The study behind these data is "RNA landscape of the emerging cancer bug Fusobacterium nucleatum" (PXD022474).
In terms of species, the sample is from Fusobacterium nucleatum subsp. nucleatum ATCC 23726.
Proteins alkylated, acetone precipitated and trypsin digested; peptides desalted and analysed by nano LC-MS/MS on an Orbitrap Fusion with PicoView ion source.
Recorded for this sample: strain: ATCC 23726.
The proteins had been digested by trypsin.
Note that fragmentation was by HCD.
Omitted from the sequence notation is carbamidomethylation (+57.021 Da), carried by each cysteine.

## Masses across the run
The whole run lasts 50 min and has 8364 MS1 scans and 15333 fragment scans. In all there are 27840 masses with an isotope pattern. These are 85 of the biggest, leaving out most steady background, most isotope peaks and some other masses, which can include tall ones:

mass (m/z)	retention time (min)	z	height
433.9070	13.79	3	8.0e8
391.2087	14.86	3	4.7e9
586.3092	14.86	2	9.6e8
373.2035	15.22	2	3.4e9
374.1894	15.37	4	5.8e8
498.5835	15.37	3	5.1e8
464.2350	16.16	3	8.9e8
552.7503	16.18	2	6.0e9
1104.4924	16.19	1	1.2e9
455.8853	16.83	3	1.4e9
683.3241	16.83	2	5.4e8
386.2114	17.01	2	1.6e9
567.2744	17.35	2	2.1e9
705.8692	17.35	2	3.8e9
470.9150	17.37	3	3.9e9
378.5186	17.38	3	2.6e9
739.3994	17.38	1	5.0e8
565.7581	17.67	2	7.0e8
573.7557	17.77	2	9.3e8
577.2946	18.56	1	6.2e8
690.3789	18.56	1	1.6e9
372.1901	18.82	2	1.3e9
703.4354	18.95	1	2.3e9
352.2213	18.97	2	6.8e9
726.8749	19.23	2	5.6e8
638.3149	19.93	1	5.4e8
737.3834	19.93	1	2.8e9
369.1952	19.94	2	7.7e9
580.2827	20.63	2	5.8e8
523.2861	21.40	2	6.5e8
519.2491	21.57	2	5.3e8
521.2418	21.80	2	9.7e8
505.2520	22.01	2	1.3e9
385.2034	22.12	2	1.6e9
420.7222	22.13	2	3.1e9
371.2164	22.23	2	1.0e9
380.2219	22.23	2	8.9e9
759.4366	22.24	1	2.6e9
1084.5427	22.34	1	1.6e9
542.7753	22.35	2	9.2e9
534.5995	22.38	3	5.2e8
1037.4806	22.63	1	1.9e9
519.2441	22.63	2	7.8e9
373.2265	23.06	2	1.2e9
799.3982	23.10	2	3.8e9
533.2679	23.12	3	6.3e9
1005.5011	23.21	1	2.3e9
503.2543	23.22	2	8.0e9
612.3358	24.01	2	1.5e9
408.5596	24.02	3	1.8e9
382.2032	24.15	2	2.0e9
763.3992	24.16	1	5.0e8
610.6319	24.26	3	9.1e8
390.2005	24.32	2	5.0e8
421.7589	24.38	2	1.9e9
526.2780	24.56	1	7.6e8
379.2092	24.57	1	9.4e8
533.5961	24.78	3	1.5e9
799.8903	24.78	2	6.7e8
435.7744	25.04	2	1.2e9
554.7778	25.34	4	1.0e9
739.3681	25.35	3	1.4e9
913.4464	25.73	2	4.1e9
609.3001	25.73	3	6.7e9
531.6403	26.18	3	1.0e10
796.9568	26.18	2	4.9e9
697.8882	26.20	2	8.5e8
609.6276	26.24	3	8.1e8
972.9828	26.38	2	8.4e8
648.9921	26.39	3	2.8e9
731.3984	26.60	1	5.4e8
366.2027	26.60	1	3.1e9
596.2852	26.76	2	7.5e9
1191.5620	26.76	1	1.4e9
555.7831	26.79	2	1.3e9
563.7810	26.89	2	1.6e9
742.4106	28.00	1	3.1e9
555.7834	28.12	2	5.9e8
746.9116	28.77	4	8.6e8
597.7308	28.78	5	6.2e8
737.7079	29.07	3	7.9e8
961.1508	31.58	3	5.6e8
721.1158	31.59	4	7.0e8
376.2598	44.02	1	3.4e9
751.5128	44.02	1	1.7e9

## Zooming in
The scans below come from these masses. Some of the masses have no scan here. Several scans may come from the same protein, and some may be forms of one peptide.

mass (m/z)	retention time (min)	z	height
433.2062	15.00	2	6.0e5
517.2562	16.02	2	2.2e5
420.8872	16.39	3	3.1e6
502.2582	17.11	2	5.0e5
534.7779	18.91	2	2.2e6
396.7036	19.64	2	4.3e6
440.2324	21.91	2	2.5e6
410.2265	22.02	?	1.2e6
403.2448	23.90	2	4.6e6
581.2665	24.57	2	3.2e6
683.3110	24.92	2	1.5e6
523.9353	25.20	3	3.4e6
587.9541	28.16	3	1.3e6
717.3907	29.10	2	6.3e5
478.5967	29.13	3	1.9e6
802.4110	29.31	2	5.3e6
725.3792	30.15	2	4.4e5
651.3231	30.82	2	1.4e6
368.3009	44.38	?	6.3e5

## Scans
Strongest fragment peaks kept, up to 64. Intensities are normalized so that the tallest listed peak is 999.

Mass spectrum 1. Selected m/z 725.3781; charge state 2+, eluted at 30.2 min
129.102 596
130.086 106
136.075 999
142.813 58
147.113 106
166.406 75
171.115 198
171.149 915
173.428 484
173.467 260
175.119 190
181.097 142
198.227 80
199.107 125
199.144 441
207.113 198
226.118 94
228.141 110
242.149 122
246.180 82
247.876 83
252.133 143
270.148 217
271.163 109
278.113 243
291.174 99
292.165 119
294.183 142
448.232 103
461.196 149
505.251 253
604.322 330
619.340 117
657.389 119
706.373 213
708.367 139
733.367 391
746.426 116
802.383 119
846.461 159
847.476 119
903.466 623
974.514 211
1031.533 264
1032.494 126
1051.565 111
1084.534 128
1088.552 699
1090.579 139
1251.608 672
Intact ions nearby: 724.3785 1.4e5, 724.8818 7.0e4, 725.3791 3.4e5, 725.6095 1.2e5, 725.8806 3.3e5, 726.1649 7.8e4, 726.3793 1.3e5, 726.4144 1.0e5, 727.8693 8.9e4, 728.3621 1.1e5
Peaks accounted for: 175.12 (y1 +R) | 448.23 (y3 +SW) | 505.25 (y4 +G) | 604.32 (y5 +V) | 733.37 (y6 +E) | 846.46 (y7 +L) | 903.47 (y8 +G) | 974.51 (y9 +A) | 1031.53 (y10 +G) | 1088.55 (y11 +G) | 1251.61 (y12 +Y) | 199.14 (b2 +VV) | 171.15 (a2) | 242.15 (internal-AGL) | 278.11 (internal-YGG) | 136.08 (immonium Y)
Interpretation: VVYGGAGLEVGSWR [0.99]
From: TonB-dependent receptor plug domain protein (HMPREF0397_0113, D5RA78)

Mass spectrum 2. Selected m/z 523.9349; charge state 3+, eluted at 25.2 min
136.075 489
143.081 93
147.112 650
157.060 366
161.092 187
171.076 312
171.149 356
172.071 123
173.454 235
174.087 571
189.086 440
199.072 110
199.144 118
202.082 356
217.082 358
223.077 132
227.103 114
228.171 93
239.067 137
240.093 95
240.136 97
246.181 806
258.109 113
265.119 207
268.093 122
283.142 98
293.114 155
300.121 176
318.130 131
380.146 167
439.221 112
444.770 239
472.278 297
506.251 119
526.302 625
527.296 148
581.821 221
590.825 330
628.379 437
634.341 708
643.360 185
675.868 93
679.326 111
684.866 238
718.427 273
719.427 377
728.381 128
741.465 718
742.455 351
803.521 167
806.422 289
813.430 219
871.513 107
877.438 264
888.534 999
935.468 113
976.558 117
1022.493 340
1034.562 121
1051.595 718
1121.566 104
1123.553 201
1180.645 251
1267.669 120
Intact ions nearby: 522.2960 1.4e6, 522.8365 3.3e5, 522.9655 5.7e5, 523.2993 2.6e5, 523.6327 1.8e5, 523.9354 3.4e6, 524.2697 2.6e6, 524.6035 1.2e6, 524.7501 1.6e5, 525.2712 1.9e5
Peaks accounted for: 147.11 (y1 +K) | 246.18 (y2 +V) | 472.28 (y4 +PE) | 628.38 (y5 +R) | 741.47 (y6 +I) | 888.53 (y7 +F) | 444.77 (y7(2+)) | 1051.60 (y8 +Y) | 526.30 (y8(2+)) | 1180.65 (y9 +E) | 590.83 (y9(2+)) | 1267.67 (y10 +S) | 634.34 (y10(2+)) | 684.87 (y11(2+) +T) | 728.38 (y12(2+) +S) | 202.08 (b2 +NS) | 228.17 (y2-H2O) | 871.51 (y7-NH3) | 1034.56 (y8-NH3) | 581.82 (y9-H2O(2+)) | 174.09 (a2) | 161.09 (internal-ST-CO) | 171.08 (internal-ST-H2O) | 189.09 (internal-ST) | 199.07 (internal-SE-H2O) | 217.08 (internal-SE) | 227.10 (internal-PE) | 265.12 (internal-EY-CO) | 293.11 (internal-EY) | 300.12 (internal-TSE-H2O) | 318.13 (internal-TSE) | 380.15 (internal-SEY) | 136.08 (immonium Y)
Interpretation: NSTSEYFIRPEVK [0.50]; or NSTSEYFLRPEVK [0.50]
Mass alone cannot separate the I and L versions.
From: TonB-dependent receptor plug domain protein (HMPREF0397_0113, D5RA78)

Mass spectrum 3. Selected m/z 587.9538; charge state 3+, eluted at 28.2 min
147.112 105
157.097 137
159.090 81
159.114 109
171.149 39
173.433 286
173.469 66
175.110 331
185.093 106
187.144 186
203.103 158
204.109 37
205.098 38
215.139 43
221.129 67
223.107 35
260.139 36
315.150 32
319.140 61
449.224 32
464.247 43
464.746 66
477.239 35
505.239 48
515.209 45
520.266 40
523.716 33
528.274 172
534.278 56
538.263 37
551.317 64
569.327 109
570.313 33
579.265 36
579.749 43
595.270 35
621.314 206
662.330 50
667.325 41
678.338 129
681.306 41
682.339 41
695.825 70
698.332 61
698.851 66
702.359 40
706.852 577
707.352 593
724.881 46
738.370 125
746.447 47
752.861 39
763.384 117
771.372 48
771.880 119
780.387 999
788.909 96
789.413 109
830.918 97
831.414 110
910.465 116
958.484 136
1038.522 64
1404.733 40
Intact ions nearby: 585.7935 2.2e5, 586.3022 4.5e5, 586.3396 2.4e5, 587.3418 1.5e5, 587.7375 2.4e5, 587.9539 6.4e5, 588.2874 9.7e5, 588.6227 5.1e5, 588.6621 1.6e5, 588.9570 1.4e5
Peaks accounted for: 551.32 (y4) | 464.25 (y7(2+) +FTQ) | 528.27 (y8(2+) +Q) | 621.31 (y9(2+) +W) | 678.34 (y10(2+) +N) | 706.85 (y11(2+) +G) | 780.39 (y12(2+) +F) | 830.92 (y13(2+) +T) | 203.10 (b2 +TT) | 534.28 (y4-NH3) | 662.33 (y5-NH3) | 763.38 (y6-NH3) | 910.47 (y7-NH3) | 1038.52 (y8-NH3) | 698.33 (y11-NH3(2+)) | 771.37 (y12-H2O(2+)) | 771.88 (y12-NH3(2+)) | 185.09 (b2-H2O) | 175.11 (a2) | 205.10 (internal-FG) | 315.15 (internal-WQ) | 319.14 (internal-FGN) | 159.09 (immonium W) | 707.35 (y11(2+) iso1) | 831.41 (y13(2+) iso1)
Interpretation: TTFGNWQFTQGYRR [0.99]
From: TonB-dependent receptor plug domain protein (HMPREF0397_0113, D5RA78)

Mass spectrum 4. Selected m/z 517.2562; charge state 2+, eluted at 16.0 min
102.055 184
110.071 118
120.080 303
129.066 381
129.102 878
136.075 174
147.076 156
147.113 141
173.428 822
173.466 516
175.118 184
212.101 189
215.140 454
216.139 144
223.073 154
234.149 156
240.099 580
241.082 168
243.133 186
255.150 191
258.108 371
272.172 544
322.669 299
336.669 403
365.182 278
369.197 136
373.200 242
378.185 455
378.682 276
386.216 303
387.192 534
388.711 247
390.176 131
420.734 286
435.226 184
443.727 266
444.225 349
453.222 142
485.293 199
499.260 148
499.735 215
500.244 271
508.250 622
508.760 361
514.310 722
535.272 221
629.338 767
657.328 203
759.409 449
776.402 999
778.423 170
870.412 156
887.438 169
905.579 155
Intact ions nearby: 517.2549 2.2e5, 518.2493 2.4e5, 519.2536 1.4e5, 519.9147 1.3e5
Peaks accounted for: 175.12 (y1 +R) | 272.17 (y2 +P) | 386.22 (y3 +N) | 514.31 (y4 +K) | 629.34 (y5 +D) | 776.40 (y6 +F) | 388.71 (y6(2+)) | 258.11 (b2 +EQ) | 255.15 (y2-NH3) | 887.44 (y7-NH3) | 443.73 (y7-H2O(2+)) | 444.23 (y7-NH3(2+)) | 240.10 (b2-H2O) | 241.08 (b2-NH3) | 102.06 (a1) | 508.25 (precursor-H2O(2+)) | 212.10 (internal-NP) | 120.08 (immonium F)
Interpretation: EQFDKNPR [0.99]
From: TonB-dependent receptor plug domain protein (HMPREF0397_0113, D5RA78)

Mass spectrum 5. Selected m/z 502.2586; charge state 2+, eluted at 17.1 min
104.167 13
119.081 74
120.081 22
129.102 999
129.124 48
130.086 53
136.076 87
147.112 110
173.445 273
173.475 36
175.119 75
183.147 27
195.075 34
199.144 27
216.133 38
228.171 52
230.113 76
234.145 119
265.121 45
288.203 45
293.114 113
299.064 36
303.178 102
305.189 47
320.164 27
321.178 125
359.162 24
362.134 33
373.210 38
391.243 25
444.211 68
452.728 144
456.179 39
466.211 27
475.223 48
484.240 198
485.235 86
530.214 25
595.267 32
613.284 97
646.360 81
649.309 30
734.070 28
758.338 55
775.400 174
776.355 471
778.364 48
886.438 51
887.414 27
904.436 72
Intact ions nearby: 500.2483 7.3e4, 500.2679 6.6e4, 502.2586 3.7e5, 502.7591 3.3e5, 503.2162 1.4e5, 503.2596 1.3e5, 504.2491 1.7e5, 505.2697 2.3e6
Peaks accounted for: 147.11 (y1 +K) | 234.15 (y2 +S) | 321.18 (y3 +S) | 484.24 (y4 +Y) | 613.28 (y5 +E) | 776.36 (y6 +Y) | 904.44 (y7 +K) | 452.73 (y7(2+)) | 228.17 (b2 +VK) | 129.10 (y1-H2O) | 130.09 (y1-NH3) | 216.13 (y2-H2O) | 595.27 (y5-H2O) | 758.34 (y6-H2O) | 886.44 (y7-H2O) | 887.41 (y7-NH3) | 444.21 (y7-NH3(2+)) | 456.18 (internal-YEY) | 136.08 (immonium Y)
Interpretation: VKYEYSSK [0.99]
From: TonB-dependent receptor plug domain protein (HMPREF0397_0113, D5RA78)

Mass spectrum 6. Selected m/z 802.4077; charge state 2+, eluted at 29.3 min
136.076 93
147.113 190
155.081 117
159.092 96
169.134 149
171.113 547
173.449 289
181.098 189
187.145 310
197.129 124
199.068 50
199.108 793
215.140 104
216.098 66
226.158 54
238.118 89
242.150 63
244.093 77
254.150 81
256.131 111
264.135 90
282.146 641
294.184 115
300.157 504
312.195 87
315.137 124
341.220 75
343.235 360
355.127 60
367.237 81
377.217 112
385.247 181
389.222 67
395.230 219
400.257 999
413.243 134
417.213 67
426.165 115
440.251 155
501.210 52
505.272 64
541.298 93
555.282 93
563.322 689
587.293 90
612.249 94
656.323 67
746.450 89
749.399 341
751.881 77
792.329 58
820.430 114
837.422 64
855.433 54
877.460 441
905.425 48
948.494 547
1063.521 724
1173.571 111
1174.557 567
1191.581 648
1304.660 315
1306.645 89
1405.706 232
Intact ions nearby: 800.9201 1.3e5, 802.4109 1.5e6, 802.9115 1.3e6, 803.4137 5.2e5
Peaks accounted for: 147.11 (y1 +K) | 343.24 (y3 +PV) | 400.26 (y4 +G) | 563.32 (y5 +Y) | 749.40 (y6 +W) | 820.43 (y7 +A) | 877.46 (y8 +G) | 948.49 (y9 +A) | 1063.52 (y10 +D) | 1191.58 (y11 +Q) | 1304.66 (y12 +I) | 1405.71 (y13 +T) | 751.88 (y14(2+) +P) | 199.11 (b2 +TP) | 300.16 (b3 +T) | 413.24 (b4 +I) | 541.30 (b5 +Q) | 656.32 (b6 +D) | 855.43 (b9 +AGA) | 1173.57 (y11-H2O) | 1174.56 (y11-NH3) | 587.29 (y11-H2O(2+)) | 181.10 (b2-H2O) | 282.15 (b3-H2O) | 395.23 (b4-H2O) | 837.42 (b9-H2O) | 171.11 (a2) | 385.25 (a4) | 155.08 (internal-GP) | 169.13 (internal-PV-CO) | 187.15 (internal-TI-CO) | 197.13 (internal-PV) | 215.14 (internal-TI) | 216.10 (internal-QD-CO) | 242.15 (internal-IQ) | 244.09 (internal-QD) | 254.15 (internal-GPV) | 294.18 (internal-PTI-H2O) | 312.20 (internal-PTI) | 417.21 (internal-YGPV) | 440.25 (internal-PTIQ) | 136.08 (immonium Y) | 159.09 (immonium W)
Interpretation: TPTIQDAGAWYGPVK [0.99]
From: TonB-dependent receptor plug domain protein (HMPREF0397_0113, D5RA78)

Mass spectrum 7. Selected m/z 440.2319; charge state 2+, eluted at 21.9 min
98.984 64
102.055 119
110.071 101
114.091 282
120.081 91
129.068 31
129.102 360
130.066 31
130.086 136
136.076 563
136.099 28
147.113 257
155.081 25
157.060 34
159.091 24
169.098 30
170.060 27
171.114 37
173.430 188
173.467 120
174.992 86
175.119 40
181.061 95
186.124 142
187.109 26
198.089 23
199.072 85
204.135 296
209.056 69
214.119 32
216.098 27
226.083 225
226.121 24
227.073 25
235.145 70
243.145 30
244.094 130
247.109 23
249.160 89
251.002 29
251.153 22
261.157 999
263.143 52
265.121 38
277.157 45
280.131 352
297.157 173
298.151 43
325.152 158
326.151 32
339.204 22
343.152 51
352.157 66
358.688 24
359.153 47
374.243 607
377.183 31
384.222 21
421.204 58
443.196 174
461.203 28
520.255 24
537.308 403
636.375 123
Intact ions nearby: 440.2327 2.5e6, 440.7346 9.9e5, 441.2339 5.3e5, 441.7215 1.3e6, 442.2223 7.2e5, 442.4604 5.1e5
Peaks accounted for: 147.11 (y1 +K) | 204.14 (y2 +G) | 261.16 (y3 +G) | 374.24 (y4 +L) | 537.31 (y5 +Y) | 636.38 (y6 +V) | 244.09 (b2 +EN) | 129.10 (y1-H2O) | 130.09 (y1-NH3) | 186.12 (y2-H2O) | 187.11 (y2-NH3) | 243.15 (y3-H2O) | 226.08 (b2-H2O) | 325.15 (b3-H2O) | 102.06 (a1) | 216.10 (a2) | 171.11 (internal-LG) | 214.12 (internal-NV) | 249.16 (internal-YL-CO) | 277.16 (internal-YL) | 377.18 (internal-NVY) | 136.08 (immonium Y)
Interpretation: ENVYLGGK [0.50]; or ENVYIGGK [0.50]
Mass alone cannot separate the I and L versions.
From: TonB-dependent receptor plug domain protein (HMPREF0397_0113, D5RA78)

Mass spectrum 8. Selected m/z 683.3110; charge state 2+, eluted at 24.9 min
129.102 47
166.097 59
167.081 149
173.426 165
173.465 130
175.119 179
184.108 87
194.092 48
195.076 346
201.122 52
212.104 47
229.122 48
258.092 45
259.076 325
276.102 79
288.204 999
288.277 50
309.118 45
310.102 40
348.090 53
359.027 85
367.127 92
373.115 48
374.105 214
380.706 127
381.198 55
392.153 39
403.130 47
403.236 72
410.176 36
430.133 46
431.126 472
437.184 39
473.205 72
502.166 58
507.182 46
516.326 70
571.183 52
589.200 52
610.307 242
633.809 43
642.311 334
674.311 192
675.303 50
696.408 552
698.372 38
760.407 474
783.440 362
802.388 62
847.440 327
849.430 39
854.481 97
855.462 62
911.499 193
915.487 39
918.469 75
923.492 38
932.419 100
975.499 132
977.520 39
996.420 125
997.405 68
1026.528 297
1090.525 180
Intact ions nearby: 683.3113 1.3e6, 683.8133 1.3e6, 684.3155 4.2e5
Peaks accounted for: 175.12 (y1 +R) | 288.20 (y2 +L) | 403.24 (y3 +D) | 760.41 (y6 +PM[Oxidation]L) | 380.71 (y6(2+)) | 847.44 (y7 +S) | 918.47 (y8 +A) | 975.50 (y9 +G) | 1090.53 (y10 +D) | 276.10 (b2 +QM[Oxidation]) | 696.41 (y6-CH4SO) | 783.44 (y7-CH4SO) | 854.48 (y8-CH4SO) | 911.50 (y9-CH4SO) | 1026.53 (y10-CH4SO) | 212.10 (b2-CH4SO) | 258.09 (b2-H2O) | 259.08 (b2-NH3) | 373.12 (b3-H2O) | 374.11 (b3-NH3) | 431.13 (b4-NH3) | 502.17 (b5-NH3) | 589.20 (b6-NH3) | 674.31 (precursor-H2O(2+)) | 229.12 (internal-LD) | 473.21 (internal-PM[Oxidation]LD)
Interpretation: QM[Oxidation]DGASPM[Oxidation]LDLR [0.50]; or QM[Oxidation]DGASPM[Oxidation]IDLR [0.50]
Mass alone cannot separate the I and L versions.
From: TonB-dependent receptor plug domain protein (HMPREF0397_0113, D5RA78)

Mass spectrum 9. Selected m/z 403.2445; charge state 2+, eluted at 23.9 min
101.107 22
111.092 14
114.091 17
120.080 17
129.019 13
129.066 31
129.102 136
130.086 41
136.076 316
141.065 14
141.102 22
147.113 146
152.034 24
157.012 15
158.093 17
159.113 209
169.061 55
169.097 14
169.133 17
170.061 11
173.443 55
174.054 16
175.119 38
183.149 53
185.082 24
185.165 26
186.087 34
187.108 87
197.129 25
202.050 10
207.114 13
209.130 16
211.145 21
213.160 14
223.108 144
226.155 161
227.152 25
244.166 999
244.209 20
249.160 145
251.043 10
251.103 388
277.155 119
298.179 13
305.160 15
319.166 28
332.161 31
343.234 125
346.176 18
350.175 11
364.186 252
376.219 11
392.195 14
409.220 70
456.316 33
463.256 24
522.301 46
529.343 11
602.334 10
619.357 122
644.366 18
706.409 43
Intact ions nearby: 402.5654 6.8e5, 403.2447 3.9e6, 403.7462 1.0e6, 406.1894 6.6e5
Peaks accounted for: 147.11 (y1 +K) | 244.17 (y2 +P) | 343.23 (y3 +V) | 456.32 (y4 +I) | 706.41 (y6 +SY) | 187.11 (b2 +VS) | 463.26 (b4 +YI) | 129.10 (y1-H2O) | 130.09 (y1-NH3) | 226.16 (y2-H2O) | 169.10 (b2-H2O) | 332.16 (b3-H2O) | 159.11 (a2) | 169.13 (internal-VP-CO) | 185.17 (internal-IV-CO) | 197.13 (internal-VP) | 213.16 (internal-IV) | 223.11 (internal-SY-CO) | 249.16 (internal-YI-CO) | 251.10 (internal-SY) | 277.16 (internal-YI) | 346.18 (internal-SYI-H2O) | 364.19 (internal-SYI) | 101.11 (immonium K) | 136.08 (immonium Y)
Interpretation: VSYIVPK [0.99]
From: TonB-dependent receptor plug domain protein (HMPREF0397_0113, D5RA78)

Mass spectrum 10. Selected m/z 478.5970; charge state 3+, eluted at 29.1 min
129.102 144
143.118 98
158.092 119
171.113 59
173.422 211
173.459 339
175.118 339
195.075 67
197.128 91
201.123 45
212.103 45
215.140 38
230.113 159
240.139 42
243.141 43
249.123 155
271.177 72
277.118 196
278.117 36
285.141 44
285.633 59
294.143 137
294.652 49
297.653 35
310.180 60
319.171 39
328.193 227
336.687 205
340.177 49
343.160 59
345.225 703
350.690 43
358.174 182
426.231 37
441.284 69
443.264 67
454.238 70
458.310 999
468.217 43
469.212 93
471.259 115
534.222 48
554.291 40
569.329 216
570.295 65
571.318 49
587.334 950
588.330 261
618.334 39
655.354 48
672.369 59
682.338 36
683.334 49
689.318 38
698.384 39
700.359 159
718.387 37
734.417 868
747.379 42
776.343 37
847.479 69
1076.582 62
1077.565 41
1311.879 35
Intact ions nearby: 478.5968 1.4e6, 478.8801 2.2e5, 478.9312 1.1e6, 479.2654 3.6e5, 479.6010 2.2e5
Peaks accounted for: 175.12 (y1 +R) | 345.23 (y3 +GL) | 458.31 (y4 +I) | 734.42 (y6 +FE) | 1076.58 (y9 +NDI) | 230.11 (b2 +TQ) | 294.14 (b5(2+) +KND) | 700.36 (b6 +I) | 350.69 (b6(2+)) | 158.09 (y1-NH3) | 271.18 (y2-NH3) | 328.19 (y3-NH3) | 441.28 (y4-NH3) | 569.33 (y5-H2O) | 212.10 (b2-H2O) | 454.24 (b4-H2O) | 285.14 (b5-H2O(2+)) | 285.63 (b5-NH3(2+)) | 683.33 (b6-NH3) | 672.37 (a6) | 143.12 (internal-IG-CO) | 171.11 (internal-IG) | 249.12 (internal-FE-CO) | 277.12 (internal-FE) | 343.16 (internal-NDI) | 358.17 (internal-KND) | 471.26 (internal-KNDI)
Interpretation: TQKNDIFEIGLR [0.99]
From: TonB-dependent receptor plug domain protein (HMPREF0397_0113, D5RA78)

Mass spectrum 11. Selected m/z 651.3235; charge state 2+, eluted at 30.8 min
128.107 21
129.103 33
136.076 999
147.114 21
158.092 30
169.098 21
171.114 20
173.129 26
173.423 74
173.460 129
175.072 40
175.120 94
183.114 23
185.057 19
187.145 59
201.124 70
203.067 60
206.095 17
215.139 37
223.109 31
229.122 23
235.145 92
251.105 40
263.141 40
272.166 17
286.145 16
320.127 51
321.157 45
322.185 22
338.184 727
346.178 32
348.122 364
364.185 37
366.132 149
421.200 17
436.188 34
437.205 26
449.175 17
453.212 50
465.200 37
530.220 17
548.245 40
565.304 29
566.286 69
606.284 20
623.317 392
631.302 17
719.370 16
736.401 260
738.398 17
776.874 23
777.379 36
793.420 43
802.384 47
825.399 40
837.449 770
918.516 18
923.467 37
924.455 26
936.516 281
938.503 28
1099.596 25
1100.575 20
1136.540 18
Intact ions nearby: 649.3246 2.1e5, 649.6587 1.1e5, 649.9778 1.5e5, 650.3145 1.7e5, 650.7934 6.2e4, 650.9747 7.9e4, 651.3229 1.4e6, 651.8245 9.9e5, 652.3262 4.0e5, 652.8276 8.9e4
Peaks accounted for: 175.12 (y1 +R) | 338.18 (y2 +Y) | 453.21 (y3 +D) | 623.32 (y5 +GL) | 736.40 (y6 +L) | 837.45 (y7 +T) | 936.52 (y8 +V) | 203.07 (b2 +DS) | 366.13 (b3 +Y) | 465.20 (b4 +V) | 158.09 (y1-NH3) | 321.16 (y2-NH3) | 436.19 (y3-NH3) | 606.28 (y5-NH3) | 719.37 (y6-NH3) | 918.52 (y8-H2O) | 185.06 (b2-H2O) | 348.12 (b3-H2O) | 175.07 (a2) | 437.21 (a4) | 171.11 (internal-LG) | 173.13 (internal-VT-CO) | 183.11 (internal-VT-H2O) | 187.15 (internal-TL-CO) | 201.12 (internal-VT) | 215.14 (internal-TL) | 223.11 (internal-SY-CO) | 235.15 (internal-YV-CO) | 251.11 (internal-SY) | 263.14 (internal-YV) | 136.08 (immonium Y)
Interpretation: DSYVTLGLDYR [0.99]
From: TonB-dependent receptor plug domain protein (HMPREF0397_0113, D5RA78)

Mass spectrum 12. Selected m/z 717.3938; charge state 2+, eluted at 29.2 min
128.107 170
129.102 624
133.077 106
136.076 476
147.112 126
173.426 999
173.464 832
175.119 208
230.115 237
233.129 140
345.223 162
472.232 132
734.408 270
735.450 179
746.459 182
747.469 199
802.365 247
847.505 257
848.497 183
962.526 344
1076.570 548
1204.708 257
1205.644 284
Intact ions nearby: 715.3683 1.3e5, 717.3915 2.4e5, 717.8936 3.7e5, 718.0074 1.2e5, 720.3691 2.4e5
The same neutral mass as scan 10, at another charge and at about the same time. The peaks in common include scan 10's b2, y1, y3, y6 and y9.
Peaks accounted for: 175.12 (y1 +R) | 345.22 (y3 +GL) | 734.41 (y6 +FEI) | 847.51 (y7 +I) | 962.53 (y8 +D) | 1076.57 (y9 +N) | 230.12 (b2 +TQ)
Interpretation: TQKNDIFEIGLR [0.99]
From: TonB-dependent receptor plug domain protein (HMPREF0397_0113, D5RA78)

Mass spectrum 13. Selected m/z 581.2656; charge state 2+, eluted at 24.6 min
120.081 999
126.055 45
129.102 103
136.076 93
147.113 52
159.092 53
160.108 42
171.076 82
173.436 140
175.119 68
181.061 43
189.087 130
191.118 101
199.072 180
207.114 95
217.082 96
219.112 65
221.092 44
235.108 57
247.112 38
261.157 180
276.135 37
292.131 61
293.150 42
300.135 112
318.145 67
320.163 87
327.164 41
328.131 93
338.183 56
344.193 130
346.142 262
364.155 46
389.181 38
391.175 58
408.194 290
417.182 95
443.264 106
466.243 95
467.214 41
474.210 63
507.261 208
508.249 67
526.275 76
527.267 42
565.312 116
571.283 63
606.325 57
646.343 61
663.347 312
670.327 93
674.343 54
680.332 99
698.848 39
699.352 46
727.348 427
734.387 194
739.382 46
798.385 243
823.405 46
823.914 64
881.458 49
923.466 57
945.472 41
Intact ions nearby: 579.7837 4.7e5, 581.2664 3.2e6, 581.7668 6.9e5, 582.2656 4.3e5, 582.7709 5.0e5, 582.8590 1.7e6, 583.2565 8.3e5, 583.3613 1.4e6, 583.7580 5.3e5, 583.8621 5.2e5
Peaks accounted for: 147.11 (y1 +K) | 261.16 (y2 +N) | 408.19 (y3 +M[Oxidation]) | 507.26 (y4 +V) | 670.33 (y5 +Y) | 727.35 (y6 +G) | 798.39 (y7 +A) | 217.08 (b2 +ES) | 364.16 (b3 +F) | 129.10 (y1-H2O) | 344.19 (y3-CH4SO) | 443.26 (y4-CH4SO) | 606.33 (y5-CH4SO) | 663.35 (y6-CH4SO) | 734.39 (y7-CH4SO) | 881.46 (y8-CH4SO) | 199.07 (b2-H2O) | 346.14 (b3-H2O) | 417.18 (b4-H2O) | 189.09 (a2) | 191.12 (internal-FA-CO) | 207.11 (internal-SF-CO) | 219.11 (internal-FA) | 221.09 (internal-GY) | 235.11 (internal-SF) | 247.11 (internal-VM[Oxidation]) | 276.14 (internal-FAG) | 292.13 (internal-AGY) | 320.16 (internal-GYV) | 120.08 (immonium F) | 136.08 (immonium Y)
Interpretation: ESFAGYVM[Oxidation]NK [0.99]
From: TonB-dependent receptor plug domain protein (HMPREF0397_0113, D5RA78)

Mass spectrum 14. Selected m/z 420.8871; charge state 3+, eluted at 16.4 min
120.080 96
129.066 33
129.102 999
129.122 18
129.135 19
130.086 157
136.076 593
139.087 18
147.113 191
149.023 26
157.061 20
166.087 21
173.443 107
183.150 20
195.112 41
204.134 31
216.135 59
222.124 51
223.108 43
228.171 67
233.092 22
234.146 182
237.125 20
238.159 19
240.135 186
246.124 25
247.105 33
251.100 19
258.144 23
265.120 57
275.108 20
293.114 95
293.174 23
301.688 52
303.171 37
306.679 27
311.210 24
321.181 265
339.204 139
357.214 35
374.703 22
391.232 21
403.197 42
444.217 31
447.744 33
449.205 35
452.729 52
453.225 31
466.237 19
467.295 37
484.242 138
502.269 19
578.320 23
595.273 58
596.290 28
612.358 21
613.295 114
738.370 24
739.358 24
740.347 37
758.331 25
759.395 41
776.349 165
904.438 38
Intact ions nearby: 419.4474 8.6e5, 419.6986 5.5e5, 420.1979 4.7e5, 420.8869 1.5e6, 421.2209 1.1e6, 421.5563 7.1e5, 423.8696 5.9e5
Against scan 5, this peptide measures about 257.14 Da heavier. Recurring here: that scan's y1, y2, y3, y4, y5, y6, y7 and y7(2+).
Peaks accounted for: 147.11 (y1 +K) | 234.15 (y2 +S) | 321.18 (y3 +S) | 484.24 (y4 +Y) | 613.30 (y5 +E) | 776.35 (y6 +Y) | 904.44 (y7 +K) | 452.73 (y7(2+)) | 258.14 (b2 +EK) | 357.21 (b3 +V) | 129.10 (y1-H2O) | 130.09 (y1-NH3) | 216.14 (y2-H2O) | 303.17 (y3-H2O) | 466.24 (y4-H2O) | 595.27 (y5-H2O) | 758.33 (y6-H2O) | 444.22 (y7-NH3(2+)) | 240.14 (b2-H2O) | 339.20 (b3-H2O) | 467.30 (b4-H2O) | 759.40 (b6-H2O) | 228.17 (internal-KV) | 265.12 (internal-YE-CO) | 293.11 (internal-YE) | 136.08 (immonium Y)
Interpretation: EKVKYEYSSK [0.99]
From: TonB-dependent receptor plug domain protein (HMPREF0397_0113, D5RA78)

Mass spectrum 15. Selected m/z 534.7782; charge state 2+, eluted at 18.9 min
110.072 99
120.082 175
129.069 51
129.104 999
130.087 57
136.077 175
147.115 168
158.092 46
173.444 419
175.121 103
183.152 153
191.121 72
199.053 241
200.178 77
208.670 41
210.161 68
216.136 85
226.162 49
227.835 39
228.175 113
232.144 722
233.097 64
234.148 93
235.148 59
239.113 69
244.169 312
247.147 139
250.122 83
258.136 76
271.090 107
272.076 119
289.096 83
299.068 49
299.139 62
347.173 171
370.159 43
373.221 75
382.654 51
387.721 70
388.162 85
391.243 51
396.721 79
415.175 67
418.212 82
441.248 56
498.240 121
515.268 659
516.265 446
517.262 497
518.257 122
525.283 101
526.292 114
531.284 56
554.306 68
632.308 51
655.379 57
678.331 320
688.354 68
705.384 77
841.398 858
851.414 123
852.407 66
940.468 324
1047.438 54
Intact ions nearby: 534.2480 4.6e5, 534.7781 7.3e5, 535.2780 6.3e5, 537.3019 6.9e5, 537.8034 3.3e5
Peaks accounted for: 175.12 (y1 +R) | 232.14 (y2 +G) | 347.17 (y3 +N[Deamidated]) | 418.21 (y4 +A) | 515.27 (y5 +P) | 258.14 (y5(2+)) | 678.33 (y6 +Y) | 841.40 (y7 +Y) | 940.47 (y8 +V) | 228.18 (b2 +KV) | 391.24 (b3 +Y) | 554.31 (b4 +Y) | 498.24 (y5-NH3) | 210.16 (b2-H2O) | 200.18 (a2) | 136.08 (immonium Y)
Interpretation: KVYYPAN[Deamidated]GR [0.99]
From: TonB-dependent receptor plug domain protein (HMPREF0397_0113, D5RA78)

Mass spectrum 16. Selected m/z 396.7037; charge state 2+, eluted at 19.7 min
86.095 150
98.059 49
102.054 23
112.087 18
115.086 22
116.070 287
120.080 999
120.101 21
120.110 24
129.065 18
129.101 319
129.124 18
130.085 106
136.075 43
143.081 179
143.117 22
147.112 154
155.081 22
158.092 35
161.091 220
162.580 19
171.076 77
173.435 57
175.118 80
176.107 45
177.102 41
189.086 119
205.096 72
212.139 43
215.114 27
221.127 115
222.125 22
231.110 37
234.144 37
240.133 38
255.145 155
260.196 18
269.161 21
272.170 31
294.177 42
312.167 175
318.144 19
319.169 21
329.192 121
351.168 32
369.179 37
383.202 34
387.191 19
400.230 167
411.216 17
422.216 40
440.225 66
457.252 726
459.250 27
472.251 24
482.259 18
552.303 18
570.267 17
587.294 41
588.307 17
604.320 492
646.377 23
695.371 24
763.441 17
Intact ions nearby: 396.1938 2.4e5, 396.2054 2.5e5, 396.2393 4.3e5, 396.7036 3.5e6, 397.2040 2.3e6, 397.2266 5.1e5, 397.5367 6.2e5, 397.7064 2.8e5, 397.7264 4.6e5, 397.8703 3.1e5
Peaks accounted for: 175.12 (y1 +R) | 272.17 (y2 +P) | 329.19 (y3 +G) | 400.23 (y4 +A) | 457.25 (y5 +G) | 604.32 (y6 +F) | 189.09 (b2 +ST) | 158.09 (y1-NH3) | 255.15 (y2-NH3) | 312.17 (y3-NH3) | 383.20 (y4-NH3) | 440.23 (y5-NH3) | 587.29 (y6-NH3) | 171.08 (b2-H2O) | 318.14 (b3-H2O) | 161.09 (a2) | 129.07 (internal-GA) | 155.08 (internal-GP) | 177.10 (internal-FG-CO) | 205.10 (internal-FG) | 112.09 (immonium R-NH3) | 120.08 (immonium F)
Interpretation: STFGAGPR [0.99]
From: TonB-dependent receptor plug domain protein (HMPREF0397_0113, D5RA78)

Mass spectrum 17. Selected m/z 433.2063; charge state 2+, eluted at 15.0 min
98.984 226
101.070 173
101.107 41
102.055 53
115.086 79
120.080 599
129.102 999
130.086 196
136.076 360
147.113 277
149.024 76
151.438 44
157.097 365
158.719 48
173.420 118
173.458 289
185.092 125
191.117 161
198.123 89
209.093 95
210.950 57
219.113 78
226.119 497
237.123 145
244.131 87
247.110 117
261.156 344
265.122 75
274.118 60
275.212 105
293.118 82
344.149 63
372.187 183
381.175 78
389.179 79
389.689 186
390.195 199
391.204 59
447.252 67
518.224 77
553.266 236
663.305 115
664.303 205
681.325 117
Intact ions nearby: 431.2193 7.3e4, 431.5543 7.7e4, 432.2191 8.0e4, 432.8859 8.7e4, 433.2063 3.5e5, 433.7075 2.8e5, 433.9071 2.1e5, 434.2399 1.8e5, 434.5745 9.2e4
Peaks accounted for: 147.11 (y1 +K) | 261.16 (y2 +N) | 390.20 (y3 +E) | 553.27 (y4 +Y) | 681.33 (y5 +Q) | 389.69 (y6(2+) +P) | 185.09 (b2 +SP) | 129.10 (y1-H2O) | 130.09 (y1-NH3) | 244.13 (y2-NH3) | 372.19 (y3-H2O) | 663.31 (y5-H2O) | 664.30 (y5-NH3) | 381.18 (y6-NH3(2+)) | 157.10 (a2) | 389.18 (internal-PQY) | 518.22 (internal-PQYE) | 101.07 (immonium Q) | 101.11 (immonium K) | 102.06 (immonium E) | 136.08 (immonium Y)
Interpretation: SPQYENK [0.95]
From: TonB-dependent receptor plug domain protein (HMPREF0397_0113, D5RA78)

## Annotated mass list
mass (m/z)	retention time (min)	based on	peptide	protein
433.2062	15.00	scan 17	SPQYENK	TonB-dependent receptor plug domain protein (D5RA78)
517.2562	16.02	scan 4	EQFDKNPR	TonB-dependent receptor plug domain protein (D5RA78)
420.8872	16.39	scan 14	EKVKYEYSSK	TonB-dependent receptor plug domain protein (D5RA78)
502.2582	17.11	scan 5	VKYEYSSK	TonB-dependent receptor plug domain protein (D5RA78)
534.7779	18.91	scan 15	KVYYPAN[Deamidated]GR	TonB-dependent receptor plug domain protein (D5RA78)
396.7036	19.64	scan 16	STFGAGPR	TonB-dependent receptor plug domain protein (D5RA78)
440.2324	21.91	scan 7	ENVYLGGK (I or L uncertain)	TonB-dependent receptor plug domain protein (D5RA78)
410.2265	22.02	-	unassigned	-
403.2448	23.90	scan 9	VSYIVPK	TonB-dependent receptor plug domain protein (D5RA78)
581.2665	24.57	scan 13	ESFAGYVM[Oxidation]NK	TonB-dependent receptor plug domain protein (D5RA78)
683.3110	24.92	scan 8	QM[Oxidation]DGASPM[Oxidation]LDLR (I or L uncertain)	TonB-dependent receptor plug domain protein (D5RA78)
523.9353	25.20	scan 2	NSTSEYFIRPEVK (I or L uncertain)	TonB-dependent receptor plug domain protein (D5RA78)
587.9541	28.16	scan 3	TTFGNWQFTQGYRR	TonB-dependent receptor plug domain protein (D5RA78)
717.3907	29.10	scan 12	TQKNDIFEIGLR	TonB-dependent receptor plug domain protein (D5RA78)
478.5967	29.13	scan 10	TQKNDIFEIGLR	TonB-dependent receptor plug domain protein (D5RA78)
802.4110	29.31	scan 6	TPTIQDAGAWYGPVK	TonB-dependent receptor plug domain protein (D5RA78)
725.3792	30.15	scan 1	VVYGGAGLEVGSWR	TonB-dependent receptor plug domain protein (D5RA78)
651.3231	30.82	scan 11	DSYVTLGLDYR	TonB-dependent receptor plug domain protein (D5RA78)
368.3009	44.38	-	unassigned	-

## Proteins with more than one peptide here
- Scans 1, 2, 3, 4, 5, 6, 7, 8, 9, 10, 11, 12, 13, 14, 15, 16 and 17: 16 peptides of TonB-dependent receptor plug domain protein (HMPREF0397_0113, D5RA78). These scans cover residues 79-90, 159-172, 176-183, 206-212, 252-259, 305-317, 323-333, 358-391, 440-466, 528-534 and 631-647 of its 657 residues.